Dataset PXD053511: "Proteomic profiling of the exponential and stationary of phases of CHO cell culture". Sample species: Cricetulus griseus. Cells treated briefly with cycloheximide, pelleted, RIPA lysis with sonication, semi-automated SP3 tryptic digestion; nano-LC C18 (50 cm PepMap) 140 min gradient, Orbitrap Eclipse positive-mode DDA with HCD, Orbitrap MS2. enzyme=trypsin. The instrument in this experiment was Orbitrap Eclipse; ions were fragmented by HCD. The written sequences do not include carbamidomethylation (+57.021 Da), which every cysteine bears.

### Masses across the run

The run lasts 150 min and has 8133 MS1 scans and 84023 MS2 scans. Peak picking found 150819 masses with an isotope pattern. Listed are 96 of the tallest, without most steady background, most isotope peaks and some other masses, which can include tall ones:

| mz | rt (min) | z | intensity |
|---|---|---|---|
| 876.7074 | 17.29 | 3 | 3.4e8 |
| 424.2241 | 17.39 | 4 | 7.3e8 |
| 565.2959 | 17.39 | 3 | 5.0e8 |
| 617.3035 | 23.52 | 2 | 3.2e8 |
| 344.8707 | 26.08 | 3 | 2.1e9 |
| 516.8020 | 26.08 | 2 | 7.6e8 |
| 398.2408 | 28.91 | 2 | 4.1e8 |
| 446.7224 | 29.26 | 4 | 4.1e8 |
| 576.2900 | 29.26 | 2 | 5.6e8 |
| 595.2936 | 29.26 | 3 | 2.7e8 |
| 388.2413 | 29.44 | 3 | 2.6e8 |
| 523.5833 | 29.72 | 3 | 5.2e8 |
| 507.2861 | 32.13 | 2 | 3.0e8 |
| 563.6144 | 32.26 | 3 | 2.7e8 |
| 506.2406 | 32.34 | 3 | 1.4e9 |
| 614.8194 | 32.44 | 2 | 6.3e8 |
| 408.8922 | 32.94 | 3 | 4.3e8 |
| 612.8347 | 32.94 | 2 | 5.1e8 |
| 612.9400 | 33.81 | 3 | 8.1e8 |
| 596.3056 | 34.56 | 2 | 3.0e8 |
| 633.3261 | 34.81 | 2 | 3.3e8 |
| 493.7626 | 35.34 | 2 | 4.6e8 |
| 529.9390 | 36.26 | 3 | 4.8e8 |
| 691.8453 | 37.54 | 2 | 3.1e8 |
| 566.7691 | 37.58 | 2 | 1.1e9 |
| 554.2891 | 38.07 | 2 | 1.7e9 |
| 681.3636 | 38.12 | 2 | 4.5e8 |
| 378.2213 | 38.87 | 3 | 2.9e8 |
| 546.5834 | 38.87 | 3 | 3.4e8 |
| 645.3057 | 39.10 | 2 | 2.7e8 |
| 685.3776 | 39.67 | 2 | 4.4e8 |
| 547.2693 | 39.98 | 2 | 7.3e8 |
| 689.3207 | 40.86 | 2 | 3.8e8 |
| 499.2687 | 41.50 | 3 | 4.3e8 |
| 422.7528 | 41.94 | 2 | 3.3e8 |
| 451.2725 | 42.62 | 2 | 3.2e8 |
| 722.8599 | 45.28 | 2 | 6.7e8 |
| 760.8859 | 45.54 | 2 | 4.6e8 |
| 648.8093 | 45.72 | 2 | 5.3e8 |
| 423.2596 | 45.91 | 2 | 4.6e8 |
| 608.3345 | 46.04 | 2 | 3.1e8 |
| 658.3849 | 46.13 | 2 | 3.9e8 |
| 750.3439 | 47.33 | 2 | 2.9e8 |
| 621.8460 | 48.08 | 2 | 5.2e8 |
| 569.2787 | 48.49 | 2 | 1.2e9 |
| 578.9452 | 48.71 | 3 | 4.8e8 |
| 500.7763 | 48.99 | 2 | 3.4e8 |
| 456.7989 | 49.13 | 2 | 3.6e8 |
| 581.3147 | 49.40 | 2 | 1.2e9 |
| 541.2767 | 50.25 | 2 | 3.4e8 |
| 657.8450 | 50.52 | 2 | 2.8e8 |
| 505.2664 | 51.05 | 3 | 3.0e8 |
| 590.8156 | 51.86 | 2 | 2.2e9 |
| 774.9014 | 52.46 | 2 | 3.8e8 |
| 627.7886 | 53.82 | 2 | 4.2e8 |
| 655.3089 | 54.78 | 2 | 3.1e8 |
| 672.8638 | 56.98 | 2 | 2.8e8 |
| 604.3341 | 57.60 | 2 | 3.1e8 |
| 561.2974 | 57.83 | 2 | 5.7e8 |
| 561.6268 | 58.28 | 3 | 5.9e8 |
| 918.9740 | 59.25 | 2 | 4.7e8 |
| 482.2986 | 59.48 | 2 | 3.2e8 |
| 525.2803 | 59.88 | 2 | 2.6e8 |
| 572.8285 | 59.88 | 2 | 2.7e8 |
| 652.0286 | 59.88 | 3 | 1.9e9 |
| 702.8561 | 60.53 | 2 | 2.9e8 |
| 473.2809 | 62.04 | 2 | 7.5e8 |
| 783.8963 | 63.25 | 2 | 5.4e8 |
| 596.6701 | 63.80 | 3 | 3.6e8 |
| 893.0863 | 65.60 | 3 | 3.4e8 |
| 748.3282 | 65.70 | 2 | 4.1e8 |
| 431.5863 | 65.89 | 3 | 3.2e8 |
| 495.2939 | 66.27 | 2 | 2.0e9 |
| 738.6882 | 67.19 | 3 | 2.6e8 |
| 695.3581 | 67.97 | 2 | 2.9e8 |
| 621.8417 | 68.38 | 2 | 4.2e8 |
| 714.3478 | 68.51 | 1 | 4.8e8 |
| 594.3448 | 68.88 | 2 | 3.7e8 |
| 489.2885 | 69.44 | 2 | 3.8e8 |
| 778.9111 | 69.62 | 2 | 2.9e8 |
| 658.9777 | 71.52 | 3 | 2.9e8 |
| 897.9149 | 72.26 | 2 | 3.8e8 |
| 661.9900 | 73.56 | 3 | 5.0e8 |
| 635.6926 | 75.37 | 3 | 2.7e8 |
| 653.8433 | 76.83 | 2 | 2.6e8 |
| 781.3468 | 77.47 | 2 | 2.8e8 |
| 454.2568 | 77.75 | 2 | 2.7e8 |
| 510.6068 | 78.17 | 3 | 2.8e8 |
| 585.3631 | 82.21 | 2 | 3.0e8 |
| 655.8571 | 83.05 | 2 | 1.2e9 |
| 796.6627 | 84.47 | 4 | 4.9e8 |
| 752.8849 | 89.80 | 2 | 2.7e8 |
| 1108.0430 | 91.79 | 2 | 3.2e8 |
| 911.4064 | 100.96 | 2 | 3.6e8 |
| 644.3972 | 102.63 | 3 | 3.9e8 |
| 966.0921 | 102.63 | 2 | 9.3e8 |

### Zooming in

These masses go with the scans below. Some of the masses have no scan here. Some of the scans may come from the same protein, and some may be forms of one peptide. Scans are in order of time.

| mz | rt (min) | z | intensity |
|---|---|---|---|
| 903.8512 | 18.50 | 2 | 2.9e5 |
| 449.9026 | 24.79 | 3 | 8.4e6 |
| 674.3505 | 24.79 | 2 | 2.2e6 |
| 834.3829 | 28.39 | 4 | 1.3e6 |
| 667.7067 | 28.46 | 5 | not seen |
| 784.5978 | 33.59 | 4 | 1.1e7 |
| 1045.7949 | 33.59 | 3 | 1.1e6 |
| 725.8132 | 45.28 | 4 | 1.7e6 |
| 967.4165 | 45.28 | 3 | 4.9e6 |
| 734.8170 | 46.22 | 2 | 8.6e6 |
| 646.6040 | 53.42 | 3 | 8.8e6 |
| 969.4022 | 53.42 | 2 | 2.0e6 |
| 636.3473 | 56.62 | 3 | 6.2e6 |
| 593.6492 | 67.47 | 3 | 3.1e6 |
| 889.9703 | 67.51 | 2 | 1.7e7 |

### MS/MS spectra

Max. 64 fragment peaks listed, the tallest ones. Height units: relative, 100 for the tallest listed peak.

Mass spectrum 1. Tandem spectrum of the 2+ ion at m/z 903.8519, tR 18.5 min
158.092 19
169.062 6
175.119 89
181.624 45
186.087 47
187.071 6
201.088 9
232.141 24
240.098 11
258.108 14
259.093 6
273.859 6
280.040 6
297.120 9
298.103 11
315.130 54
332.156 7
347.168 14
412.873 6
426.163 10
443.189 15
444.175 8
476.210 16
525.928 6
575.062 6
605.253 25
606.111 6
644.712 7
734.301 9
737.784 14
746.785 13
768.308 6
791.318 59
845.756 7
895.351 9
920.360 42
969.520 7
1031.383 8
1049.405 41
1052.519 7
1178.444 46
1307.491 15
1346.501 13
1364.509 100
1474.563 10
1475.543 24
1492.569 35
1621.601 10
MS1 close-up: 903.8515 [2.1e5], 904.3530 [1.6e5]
Proposed peptide: NAEQGEEEEGEEEDGR (99%)
Protein: ATP-binding cassette sub-family F member 1 (Abcf1, A0A9J7J6T0)
Marked peaks: 158.092 (a2), 169.062 (b2-NH3), 175.119 (y1), 186.087 (b2), 187.071 (internal-GE), 201.088 (internal-AE), 232.141 (y2), 240.098 (internal-EQ-H2O), 258.108 (internal-EQ), 259.093 (internal-EE), 297.120 (b3-H2O), 298.103 (b3-NH3), 315.130 (b3), 347.168 (y3), 426.163 (b4-NH3), 443.189 (b4), 444.175 (internal-EQGE), 476.210 (y4), 605.253 (y5), 734.301 (y6), 737.784 (y13-H2O++), 746.785 (y13++), 791.318 (y7), 920.360 (y8), 1031.383 (y9-H2O), 1049.405 (y9), 1178.444 (y10), 1307.491 (y11), 1346.501 (y12-H2O), 1364.509 (y12), 1474.563 (y13-H2O), 1475.543 (y13-NH3), 1492.569 (y13), 1621.601 (y14)

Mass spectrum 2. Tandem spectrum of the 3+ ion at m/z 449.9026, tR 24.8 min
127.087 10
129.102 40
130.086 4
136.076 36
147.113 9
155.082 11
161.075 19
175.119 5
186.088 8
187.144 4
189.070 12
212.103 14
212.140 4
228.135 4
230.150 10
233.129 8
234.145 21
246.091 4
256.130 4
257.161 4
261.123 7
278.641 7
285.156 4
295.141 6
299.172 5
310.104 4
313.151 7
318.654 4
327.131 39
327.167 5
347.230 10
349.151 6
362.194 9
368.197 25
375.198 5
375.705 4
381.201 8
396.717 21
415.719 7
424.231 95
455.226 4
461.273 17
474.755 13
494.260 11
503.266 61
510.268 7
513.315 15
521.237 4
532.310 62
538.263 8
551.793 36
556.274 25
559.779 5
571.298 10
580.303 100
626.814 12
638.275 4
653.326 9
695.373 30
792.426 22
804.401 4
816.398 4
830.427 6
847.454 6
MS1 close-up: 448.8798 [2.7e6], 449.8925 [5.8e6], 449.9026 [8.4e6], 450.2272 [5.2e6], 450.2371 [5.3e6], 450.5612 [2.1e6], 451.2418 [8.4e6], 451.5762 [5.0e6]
Proposed peptide: TKPNDPYANLSK (99%)
Protein: ATP-binding cassette sub-family F member 1 (Abcf1, A0A9J7J6T0)
Marked peaks: 129.102 (y1-H2O), 130.086 (y1-NH3), 136.076 (immonium Y), 147.113 (y1), 212.140 (b2-H2O), 230.150 (b2), 234.145 (y2), 278.641 (b5++), 299.172 (internal-ANL), 318.654 (b6-NH3++), 327.131 (internal-PND), 327.167 (b6++), 347.230 (y3), 349.151 (internal-YAN), 396.717 (y7++), 455.226 (internal-KPND), 461.273 (y4), 532.310 (y5), 538.263 (b5-H2O), 556.274 (b5), 559.779 (y10++), 653.326 (b6), 695.373 (y6), 792.426 (y7), 816.398 (b7)

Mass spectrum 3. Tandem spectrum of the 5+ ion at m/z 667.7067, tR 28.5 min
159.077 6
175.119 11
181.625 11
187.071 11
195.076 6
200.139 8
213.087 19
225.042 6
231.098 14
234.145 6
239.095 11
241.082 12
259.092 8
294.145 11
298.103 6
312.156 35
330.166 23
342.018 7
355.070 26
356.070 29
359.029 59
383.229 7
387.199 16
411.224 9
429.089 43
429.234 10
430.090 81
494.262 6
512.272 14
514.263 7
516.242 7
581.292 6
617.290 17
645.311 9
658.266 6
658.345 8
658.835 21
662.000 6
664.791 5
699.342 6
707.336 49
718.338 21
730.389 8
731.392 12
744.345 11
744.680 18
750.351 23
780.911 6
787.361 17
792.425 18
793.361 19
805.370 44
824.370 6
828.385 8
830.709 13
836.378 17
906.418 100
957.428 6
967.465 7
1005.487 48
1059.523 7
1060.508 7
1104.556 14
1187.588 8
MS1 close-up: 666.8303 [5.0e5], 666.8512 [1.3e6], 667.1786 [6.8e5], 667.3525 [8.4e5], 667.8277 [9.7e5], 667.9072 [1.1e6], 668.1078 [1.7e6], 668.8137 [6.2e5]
Proposed peptide: AKNAEQGEEEEGEEEDGRTKPNDPYANLSK (90%)
Protein: ATP-binding cassette sub-family F member 1 (Abcf1, A0A9J7J6T0)
Marked peaks: 200.139 (b2), 234.145 (y2), 514.263 (b5), 645.311 (y17+++), 699.342 (b7), 707.336 (y19+++), 750.351 (y20+++), 780.911 (y14++), 792.425 (y7), 793.361 (y21+++), 828.385 (b8), 836.378 (y22+++), 957.428 (b9), 967.465 (y17++), 1060.508 (y19++)

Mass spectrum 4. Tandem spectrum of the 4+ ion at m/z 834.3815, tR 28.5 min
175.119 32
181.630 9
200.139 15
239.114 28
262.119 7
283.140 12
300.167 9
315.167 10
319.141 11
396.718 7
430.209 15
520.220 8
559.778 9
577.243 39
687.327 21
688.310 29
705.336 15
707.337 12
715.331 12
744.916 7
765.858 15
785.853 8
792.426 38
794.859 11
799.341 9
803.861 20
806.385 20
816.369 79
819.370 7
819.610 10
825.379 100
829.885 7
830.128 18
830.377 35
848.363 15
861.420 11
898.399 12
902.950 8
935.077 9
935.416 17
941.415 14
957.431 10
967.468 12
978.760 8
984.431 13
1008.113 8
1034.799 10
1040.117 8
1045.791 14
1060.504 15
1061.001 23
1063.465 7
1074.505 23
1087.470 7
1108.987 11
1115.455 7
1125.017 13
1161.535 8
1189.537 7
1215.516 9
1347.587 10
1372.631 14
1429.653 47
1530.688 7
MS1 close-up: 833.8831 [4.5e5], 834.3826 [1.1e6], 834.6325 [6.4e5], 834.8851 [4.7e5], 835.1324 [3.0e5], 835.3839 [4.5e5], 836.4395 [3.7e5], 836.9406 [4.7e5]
The same neutral mass as scan 3, in a different charge state and at about the same time. The peaks in common include scan 3's b2, b9, y7, y17++, y19++ and y19+++.
Proposed peptide: AKNAEQGEEEEGEEEDGRTKPNDPYANLSK (90%)
Protein: ATP-binding cassette sub-family F member 1 (Abcf1, A0A9J7J6T0)
Marked peaks: 200.139 (b2), 315.167 (internal-NLS), 396.718 (y7++), 559.778 (y10++), 707.337 (y19+++), 792.426 (y7), 829.885 (parent-H2O++++), 830.128 (parent-NH3++++), 830.377 (parent-NH3++++ 13C), 848.363 (b23+++), 898.399 (y24+++), 902.950 (y16++), 935.077 (b25+++), 935.416 (b25+++ 13C), 957.431 (b9), 967.468 (y17++), 1045.791 (y28+++), 1060.504 (y19++), 1061.001 (y19++ 13C), 1063.465 (b29+++), 1108.987 (b20++), 1125.017 (y20++), 1189.537 (y21++), 1215.516 (b11)

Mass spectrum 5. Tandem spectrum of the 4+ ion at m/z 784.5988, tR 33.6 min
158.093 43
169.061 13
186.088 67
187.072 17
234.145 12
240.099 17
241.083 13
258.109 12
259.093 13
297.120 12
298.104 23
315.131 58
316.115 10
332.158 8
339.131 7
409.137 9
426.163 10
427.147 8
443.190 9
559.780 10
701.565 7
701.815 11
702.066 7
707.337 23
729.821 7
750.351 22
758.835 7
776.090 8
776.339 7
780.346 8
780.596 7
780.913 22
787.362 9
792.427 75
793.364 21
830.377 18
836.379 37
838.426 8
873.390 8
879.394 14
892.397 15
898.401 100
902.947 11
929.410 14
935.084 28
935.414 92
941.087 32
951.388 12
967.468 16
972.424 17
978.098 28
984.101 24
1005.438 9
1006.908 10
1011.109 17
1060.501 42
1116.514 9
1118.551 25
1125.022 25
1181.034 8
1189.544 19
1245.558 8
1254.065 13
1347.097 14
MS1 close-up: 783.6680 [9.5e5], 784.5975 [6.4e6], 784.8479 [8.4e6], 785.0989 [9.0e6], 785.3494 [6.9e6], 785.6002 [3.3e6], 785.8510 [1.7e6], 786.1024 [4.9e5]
Relative to scan 4, the neutral mass is about 199.13 Da lighter. Shared peaks include scan 4's y10++, y16++, y17++, y19++, y19+++, y20++, y21++ and y24+++.
Proposed peptide: NAEQGEEEEGEEEDGRTKPNDPYANLSK (99%)
Protein: ATP-binding cassette sub-family F member 1 (Abcf1, A0A9J7J6T0)
Marked peaks: 158.093 (a2), 169.061 (b2-NH3), 186.088 (b2), 187.072 (internal-GE), 234.145 (y2), 240.099 (internal-EQ-H2O), 241.083 (internal-EE-H2O), 258.109 (internal-EQ), 259.093 (internal-EE), 297.120 (b3-H2O), 298.104 (b3-NH3), 315.131 (b3), 316.115 (internal-GEE), 426.163 (b4-NH3), 443.190 (b4), 559.780 (y10++), 707.337 (y19+++), 750.351 (y20+++), 780.346 (parent-NH3++++), 780.596 (parent-NH3++++ 13C), 780.913 (y14++), 792.427 (y7), 793.364 (y21+++), 836.379 (y22+++), 838.426 (y15++), 879.394 (y23+++), 898.401 (y24+++), 902.947 (y16++), 941.087 (y25+++), 967.468 (y17++), 984.101 (y26+++), 1060.501 (y19++), 1116.514 (y20-NH3++), 1118.551 (y10), 1125.022 (y20++), 1181.034 (y21-NH3++), 1189.544 (y21++), 1245.558 (y22-NH3++), 1254.065 (y22++), 1347.097 (y24++)

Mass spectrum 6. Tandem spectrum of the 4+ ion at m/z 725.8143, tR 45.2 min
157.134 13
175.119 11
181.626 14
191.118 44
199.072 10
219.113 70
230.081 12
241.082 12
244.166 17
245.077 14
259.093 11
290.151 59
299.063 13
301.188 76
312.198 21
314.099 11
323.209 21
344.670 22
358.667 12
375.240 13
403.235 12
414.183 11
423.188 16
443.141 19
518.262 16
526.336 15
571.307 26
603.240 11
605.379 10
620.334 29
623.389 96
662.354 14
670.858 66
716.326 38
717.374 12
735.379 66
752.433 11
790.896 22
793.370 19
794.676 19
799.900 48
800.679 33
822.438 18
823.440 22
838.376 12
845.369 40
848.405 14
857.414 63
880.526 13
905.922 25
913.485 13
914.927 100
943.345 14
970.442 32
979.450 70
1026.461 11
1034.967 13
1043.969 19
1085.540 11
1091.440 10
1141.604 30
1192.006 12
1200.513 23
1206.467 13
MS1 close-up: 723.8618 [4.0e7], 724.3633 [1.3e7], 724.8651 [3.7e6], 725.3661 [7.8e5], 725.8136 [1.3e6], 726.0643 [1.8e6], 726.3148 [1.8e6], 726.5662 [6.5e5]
Proposed peptide: FAALDS(ph)EEEDDEETTEEKEPPKPGK (98%)
Protein: ATP-binding cassette sub-family F member 1 (Abcf1, A0A9J7J6T0)
Marked peaks: 191.118 (a2), 219.113 (b2), 241.082 (internal-EE-H2O), 245.077 (internal-ED), 259.093 (internal-EE), 290.151 (b3), 301.188 (y3), 312.198 (y6++), 323.209 (internal-PPK), 375.240 (a4), 403.235 (b4), 518.262 (b5), 526.336 (y5), 620.334 (y11++), 623.389 (y6), 670.858 (y12++), 716.326 (b7-H3PO4), 735.379 (y13++), 752.433 (y7), 790.896 (y14-H2O++), 799.900 (y14++), 845.369 (b8-H3PO4), 848.405 (y15-H2O++), 857.414 (y15++), 880.526 (y8), 905.922 (y16-H2O++), 914.927 (y16++), 943.345 (b8), 970.442 (y17-H2O++), 979.450 (y17++), 1034.967 (y18-H2O++), 1043.969 (y18++), 1200.513 (y21-H3PO4++)

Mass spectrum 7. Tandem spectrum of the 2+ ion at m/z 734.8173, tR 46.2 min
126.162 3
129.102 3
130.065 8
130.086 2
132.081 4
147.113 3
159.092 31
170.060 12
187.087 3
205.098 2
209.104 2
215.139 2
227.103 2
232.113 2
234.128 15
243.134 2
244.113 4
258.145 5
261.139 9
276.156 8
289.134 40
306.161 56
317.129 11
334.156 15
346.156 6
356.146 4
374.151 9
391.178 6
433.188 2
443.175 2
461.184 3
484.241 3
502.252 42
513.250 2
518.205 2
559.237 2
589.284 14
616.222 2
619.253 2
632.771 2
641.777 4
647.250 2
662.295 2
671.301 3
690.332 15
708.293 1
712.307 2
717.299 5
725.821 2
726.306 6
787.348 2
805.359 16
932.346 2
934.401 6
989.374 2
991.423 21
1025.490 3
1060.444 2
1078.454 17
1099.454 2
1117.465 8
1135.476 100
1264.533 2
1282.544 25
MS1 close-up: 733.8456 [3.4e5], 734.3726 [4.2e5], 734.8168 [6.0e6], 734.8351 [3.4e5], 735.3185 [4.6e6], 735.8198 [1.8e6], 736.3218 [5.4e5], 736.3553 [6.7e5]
Proposed peptide: WFGSGEDTSPEEK (99%)
Protein: ATP-binding cassette sub-family F member 1 (Abcf1, A0A9J7J6T0)
Marked peaks: 129.102 (y1-H2O), 130.086 (y1-NH3), 147.113 (y1), 159.092 (immonium W), 205.098 (internal-FG), 227.103 (internal-PE), 258.145 (y2-H2O), 276.156 (y2), 306.161 (a2), 334.156 (b2), 356.146 (internal-PEE), 391.178 (b3), 443.175 (internal-SPEE), 484.241 (y4-H2O), 502.252 (y4), 559.237 (y11-H2O++), 589.284 (y5), 632.771 (y12-H2O++), 641.777 (y12++), 690.332 (y6), 726.306 (parent-NH3++), 787.348 (y7-H2O), 805.359 (y7), 934.401 (y8), 991.423 (y9), 1060.444 (y10-H2O), 1078.454 (y10), 1117.465 (y11-H2O), 1135.476 (y11), 1264.533 (y12-H2O), 1282.544 (y12)

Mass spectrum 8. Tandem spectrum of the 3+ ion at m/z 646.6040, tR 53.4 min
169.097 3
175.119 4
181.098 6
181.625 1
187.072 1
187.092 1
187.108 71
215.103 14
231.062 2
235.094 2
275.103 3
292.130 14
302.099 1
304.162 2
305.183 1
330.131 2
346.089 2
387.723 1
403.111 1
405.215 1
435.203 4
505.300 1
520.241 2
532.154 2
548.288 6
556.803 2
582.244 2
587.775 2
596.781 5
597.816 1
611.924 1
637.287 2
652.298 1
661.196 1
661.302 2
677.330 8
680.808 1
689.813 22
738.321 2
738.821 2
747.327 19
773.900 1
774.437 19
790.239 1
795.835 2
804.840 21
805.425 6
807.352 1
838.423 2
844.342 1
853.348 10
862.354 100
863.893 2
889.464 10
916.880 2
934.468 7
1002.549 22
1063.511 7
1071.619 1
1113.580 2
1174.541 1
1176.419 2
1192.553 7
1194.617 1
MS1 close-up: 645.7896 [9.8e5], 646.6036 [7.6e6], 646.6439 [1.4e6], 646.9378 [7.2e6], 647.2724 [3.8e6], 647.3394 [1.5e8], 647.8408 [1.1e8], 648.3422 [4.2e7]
Proposed peptide: DVDDDGEEEEKELMER (99%)
Protein: ATP-binding cassette sub-family F member 1 (Abcf1, A0A9J7J6T0)
Marked peaks: 175.119 (y1), 187.072 (internal-GE), 187.108 (a2), 215.103 (b2), 231.062 (internal-DD), 302.099 (internal-DGE), 304.162 (y2), 330.131 (b3), 346.089 (internal-DDD), 403.111 (internal-DDDG), 435.203 (y3), 548.288 (y4), 587.775 (y9-H2O++), 596.781 (y9++), 652.298 (y10-H2O++), 661.302 (y10++), 677.330 (y5), 680.808 (y11-H2O++), 689.813 (y11++), 738.321 (y12-H2O++), 738.821 (y12-H2O++ 13C), 747.327 (y12++), 795.835 (y13-H2O++), 804.840 (y13++), 805.425 (y6), 853.348 (y14-H2O++), 862.354 (y14++), 934.468 (y7), 1063.511 (y8), 1174.541 (y9-H2O), 1192.553 (y9)
Apparently also in the isolation window: YQLDPTASISAK, charge 2, m/z 647.34; its peaks: 292.130 (b2), 305.183 (y3), 405.215 (b3), 505.300 (y5), 520.241 (b4), 774.437 (y8), 889.464 (y9), 1002.549 (y10)

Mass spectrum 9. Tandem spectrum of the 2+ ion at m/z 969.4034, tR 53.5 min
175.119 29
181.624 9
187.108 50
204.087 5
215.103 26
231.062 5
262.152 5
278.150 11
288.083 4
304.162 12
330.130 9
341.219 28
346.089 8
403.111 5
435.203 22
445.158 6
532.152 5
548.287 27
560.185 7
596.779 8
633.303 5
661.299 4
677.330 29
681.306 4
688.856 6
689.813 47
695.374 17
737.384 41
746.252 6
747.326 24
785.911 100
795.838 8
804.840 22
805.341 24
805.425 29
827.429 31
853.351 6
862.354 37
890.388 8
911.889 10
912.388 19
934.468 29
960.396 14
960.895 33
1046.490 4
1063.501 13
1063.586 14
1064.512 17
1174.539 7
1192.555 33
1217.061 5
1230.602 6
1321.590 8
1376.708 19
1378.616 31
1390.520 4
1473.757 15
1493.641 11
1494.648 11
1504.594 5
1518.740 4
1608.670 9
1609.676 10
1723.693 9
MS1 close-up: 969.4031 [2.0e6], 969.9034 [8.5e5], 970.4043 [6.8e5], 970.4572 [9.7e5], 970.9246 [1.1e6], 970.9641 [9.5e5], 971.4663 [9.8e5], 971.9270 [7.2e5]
The same neutral mass as scan 8, at another charge and at about the same time. The peaks in common include that scan's y8, y9, y9++, y10++, y11++, y12++, y13++ and y14++.
Proposed peptide: DVDDDGEEEEKELMER (99%)
Protein: ATP-binding cassette sub-family F member 1 (Abcf1, A0A9J7J6T0)
Marked peaks: 175.119 (y1), 187.108 (a2), 215.103 (b2), 231.062 (internal-DD), 288.083 (internal-DDG), 304.162 (y2), 330.130 (b3), 346.089 (internal-DDD), 403.111 (internal-DDDG), 435.203 (y3), 445.158 (b4), 548.287 (y4), 560.185 (b5), 596.779 (y9++), 661.299 (y10++), 677.330 (y5), 681.306 (y11-NH3++), 689.813 (y11++), 746.252 (b7), 747.326 (y12++), 795.838 (y13-H2O++), 804.840 (y13++), 805.341 (y13++ 13C), 805.425 (y6), 853.351 (y14-H2O++), 862.354 (y14++), 911.889 (y15++), 912.388 (y15++ 13C), 934.468 (y7), 960.396 (parent-H2O++), 960.895 (parent-NH3++), 1046.490 (y8-NH3), 1063.501 (y8), 1064.512 (y8 13C), 1174.539 (y9-H2O), 1192.555 (y9), 1321.590 (y10), 1378.616 (y11), 1390.520 (b12), 1493.641 (y12), 1494.648 (y12 13C), 1608.670 (y13), 1609.676 (y13 13C), 1723.693 (y14)

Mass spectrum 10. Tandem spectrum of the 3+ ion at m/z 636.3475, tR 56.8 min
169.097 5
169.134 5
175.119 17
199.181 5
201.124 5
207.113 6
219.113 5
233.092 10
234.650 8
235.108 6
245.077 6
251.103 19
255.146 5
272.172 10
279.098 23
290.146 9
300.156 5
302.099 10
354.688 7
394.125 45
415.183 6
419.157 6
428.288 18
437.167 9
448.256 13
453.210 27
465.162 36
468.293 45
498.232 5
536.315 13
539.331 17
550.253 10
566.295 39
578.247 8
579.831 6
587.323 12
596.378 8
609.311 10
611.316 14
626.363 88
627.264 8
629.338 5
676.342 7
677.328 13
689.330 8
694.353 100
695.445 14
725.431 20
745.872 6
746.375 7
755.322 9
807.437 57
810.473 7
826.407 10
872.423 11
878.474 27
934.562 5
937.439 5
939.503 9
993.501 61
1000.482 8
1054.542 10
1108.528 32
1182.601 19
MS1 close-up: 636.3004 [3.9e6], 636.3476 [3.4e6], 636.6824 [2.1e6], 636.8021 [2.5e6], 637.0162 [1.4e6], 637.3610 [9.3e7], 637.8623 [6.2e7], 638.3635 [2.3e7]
Proposed peptide: KLSVPAVDEDQVSAPVPR (99%)
Protein: ATP-binding cassette sub-family F member 1 (Abcf1, A0A9J7J6T0)
Marked peaks: 175.119 (y1), 234.650 (y4++), 255.146 (y2-NH3), 272.172 (y2), 415.183 (internal-AVDE), 428.288 (b4), 468.293 (y4), 539.331 (y5), 596.378 (b6), 626.363 (y6), 627.264 (internal-PAVDED), 676.342 (b13-NH3++), 695.445 (b7), 725.431 (y7), 810.473 (b8), 1054.542 (b10), 1182.601 (b11)
Apparently also in the isolation window: YDDAIQLYDR, charge 2, m/z 636.30; its peaks: 279.098 (b2), 290.146 (y2), 394.125 (b3), 453.210 (y3), 465.162 (b4), 566.295 (y4), 578.247 (b5), 694.353 (y5), 807.437 (y6), 878.474 (y7), 993.501 (y8), 1108.528 (y9)

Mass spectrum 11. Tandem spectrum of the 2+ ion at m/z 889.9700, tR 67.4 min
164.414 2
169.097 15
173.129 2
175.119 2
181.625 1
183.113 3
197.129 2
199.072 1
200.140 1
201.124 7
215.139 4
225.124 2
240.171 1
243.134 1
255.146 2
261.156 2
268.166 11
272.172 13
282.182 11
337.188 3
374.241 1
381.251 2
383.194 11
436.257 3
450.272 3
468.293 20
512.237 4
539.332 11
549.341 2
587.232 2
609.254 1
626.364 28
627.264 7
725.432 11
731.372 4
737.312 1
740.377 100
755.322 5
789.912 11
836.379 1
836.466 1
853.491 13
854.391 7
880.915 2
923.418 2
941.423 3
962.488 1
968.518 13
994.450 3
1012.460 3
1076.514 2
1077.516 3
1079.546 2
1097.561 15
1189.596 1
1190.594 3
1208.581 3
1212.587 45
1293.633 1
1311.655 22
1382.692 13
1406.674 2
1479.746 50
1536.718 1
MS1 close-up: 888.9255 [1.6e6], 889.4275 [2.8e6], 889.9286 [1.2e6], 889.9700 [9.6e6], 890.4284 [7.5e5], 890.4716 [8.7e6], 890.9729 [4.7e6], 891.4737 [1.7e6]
Against scan 10, the neutral mass is about 128.10 Da lighter. Shared peaks include that scan's y1, y2, y4, y5, y6 and y7.
Proposed peptide: LSVPAVDEDQVSAPVPR (99%)
Protein: ATP-binding cassette sub-family F member 1 (Abcf1, A0A9J7J6T0)
Marked peaks: 169.097 (internal-PA), 173.129 (a2), 175.119 (y1), 183.113 (b2-H2O), 197.129 (internal-VP), 201.124 (b2), 255.146 (y2-NH3), 268.166 (internal-VPA), 272.172 (y2), 282.182 (b3-H2O), 383.194 (internal-PAVD), 450.272 (b5-H2O), 468.293 (y4), 512.237 (internal-PAVDE), 539.332 (y5), 549.341 (b6-H2O), 626.364 (y6), 627.264 (internal-PAVDED), 725.432 (y7), 731.372 (y14-H2O++), 740.377 (y14++), 789.912 (y15++), 836.466 (y8-NH3), 853.491 (y8), 968.518 (y9), 1079.546 (y10-H2O), 1097.561 (y10), 1212.587 (y11), 1293.633 (b13-H2O), 1311.655 (b13), 1382.692 (y13), 1479.746 (y14)

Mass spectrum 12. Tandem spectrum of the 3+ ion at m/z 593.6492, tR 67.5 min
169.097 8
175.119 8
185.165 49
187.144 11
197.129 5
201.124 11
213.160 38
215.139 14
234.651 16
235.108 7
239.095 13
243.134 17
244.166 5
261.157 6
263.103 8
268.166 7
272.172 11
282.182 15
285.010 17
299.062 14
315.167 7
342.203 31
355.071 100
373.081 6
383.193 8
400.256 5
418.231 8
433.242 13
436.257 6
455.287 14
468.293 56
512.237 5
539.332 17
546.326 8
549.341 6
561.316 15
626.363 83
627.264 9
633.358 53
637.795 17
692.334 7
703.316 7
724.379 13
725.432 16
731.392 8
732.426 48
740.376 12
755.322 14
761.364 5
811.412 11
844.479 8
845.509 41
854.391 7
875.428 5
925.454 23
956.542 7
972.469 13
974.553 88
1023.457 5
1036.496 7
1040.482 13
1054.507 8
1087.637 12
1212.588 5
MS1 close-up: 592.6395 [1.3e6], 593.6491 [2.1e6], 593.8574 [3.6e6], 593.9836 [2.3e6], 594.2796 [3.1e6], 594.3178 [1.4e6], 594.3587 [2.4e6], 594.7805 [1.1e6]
The same neutral mass as scan 11, in a different charge state and at about the same time. Shared peaks include scan 11's y1, y2, y4, y5, y6, y7, y11 and y14++.
Proposed peptide: LSVPAVDEDQVSAPVPR (99%)
Protein: ATP-binding cassette sub-family F member 1 (Abcf1, A0A9J7J6T0)
Marked peaks: 175.119 (y1), 201.124 (b2), 234.651 (y4++), 268.166 (internal-VPA), 272.172 (y2), 282.182 (b3-H2O), 315.167 (internal-QVS), 383.193 (internal-PAVD), 468.293 (y4), 512.237 (internal-PAVDE), 539.332 (y5), 549.341 (b6-H2O), 626.363 (y6), 627.264 (internal-PAVDED), 725.432 (y7), 740.376 (y14++), 1036.496 (b10-H2O), 1054.507 (b10), 1212.588 (y11)
Apparently also in the isolation window: VLELVSITANK, charge 2, m/z 593.86; its peaks: 213.160 (b2), 261.157 (y2), 342.203 (b3), 433.242 (y4), 455.287 (b4), 546.326 (y5), 633.358 (y6), 732.426 (y7), 845.509 (y8), 974.553 (y9), 1087.637 (y10)

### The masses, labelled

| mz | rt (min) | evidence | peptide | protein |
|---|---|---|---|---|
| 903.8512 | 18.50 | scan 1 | NAEQGEEEEGEEEDGR | Abcf1 |
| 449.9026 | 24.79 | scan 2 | TKPNDPYANLSK | Abcf1 |
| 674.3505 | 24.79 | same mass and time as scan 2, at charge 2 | TKPNDPYANLSK | Abcf1 |
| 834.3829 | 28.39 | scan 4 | AKNAEQGEEEEGEEEDGRTKPNDPYANLSK | Abcf1 |
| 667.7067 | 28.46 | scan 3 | AKNAEQGEEEEGEEEDGRTKPNDPYANLSK | Abcf1 |
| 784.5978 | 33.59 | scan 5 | NAEQGEEEEGEEEDGRTKPNDPYANLSK | Abcf1 |
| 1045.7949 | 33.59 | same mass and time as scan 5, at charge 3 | NAEQGEEEEGEEEDGRTKPNDPYANLSK | Abcf1 |
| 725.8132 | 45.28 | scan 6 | FAALDS(ph)EEEDDEETTEEKEPPKPGK | Abcf1 |
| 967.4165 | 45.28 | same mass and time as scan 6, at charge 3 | FAALDS(ph)EEEDDEETTEEKEPPKPGK | Abcf1 |
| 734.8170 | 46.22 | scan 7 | WFGSGEDTSPEEK | Abcf1 |
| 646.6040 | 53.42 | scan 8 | DVDDDGEEEEKELMER | Abcf1 |
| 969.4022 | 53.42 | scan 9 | DVDDDGEEEEKELMER | Abcf1 |
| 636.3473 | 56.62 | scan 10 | KLSVPAVDEDQVSAPVPR | Abcf1 |
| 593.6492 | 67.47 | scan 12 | LSVPAVDEDQVSAPVPR | Abcf1 |
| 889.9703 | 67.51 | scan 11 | LSVPAVDEDQVSAPVPR | Abcf1 |

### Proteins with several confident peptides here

- Scans 1, 2, 3, 4, 5, 6, 7, 8, 9, 10, 11 and 12: 9 peptides of ATP-binding cassette sub-family F member 1 (Abcf1, A0A9J7J6T0). These scans cover residues 14-26, 86-101, 104-121, 195-219 and 224-253 of its 843 residues.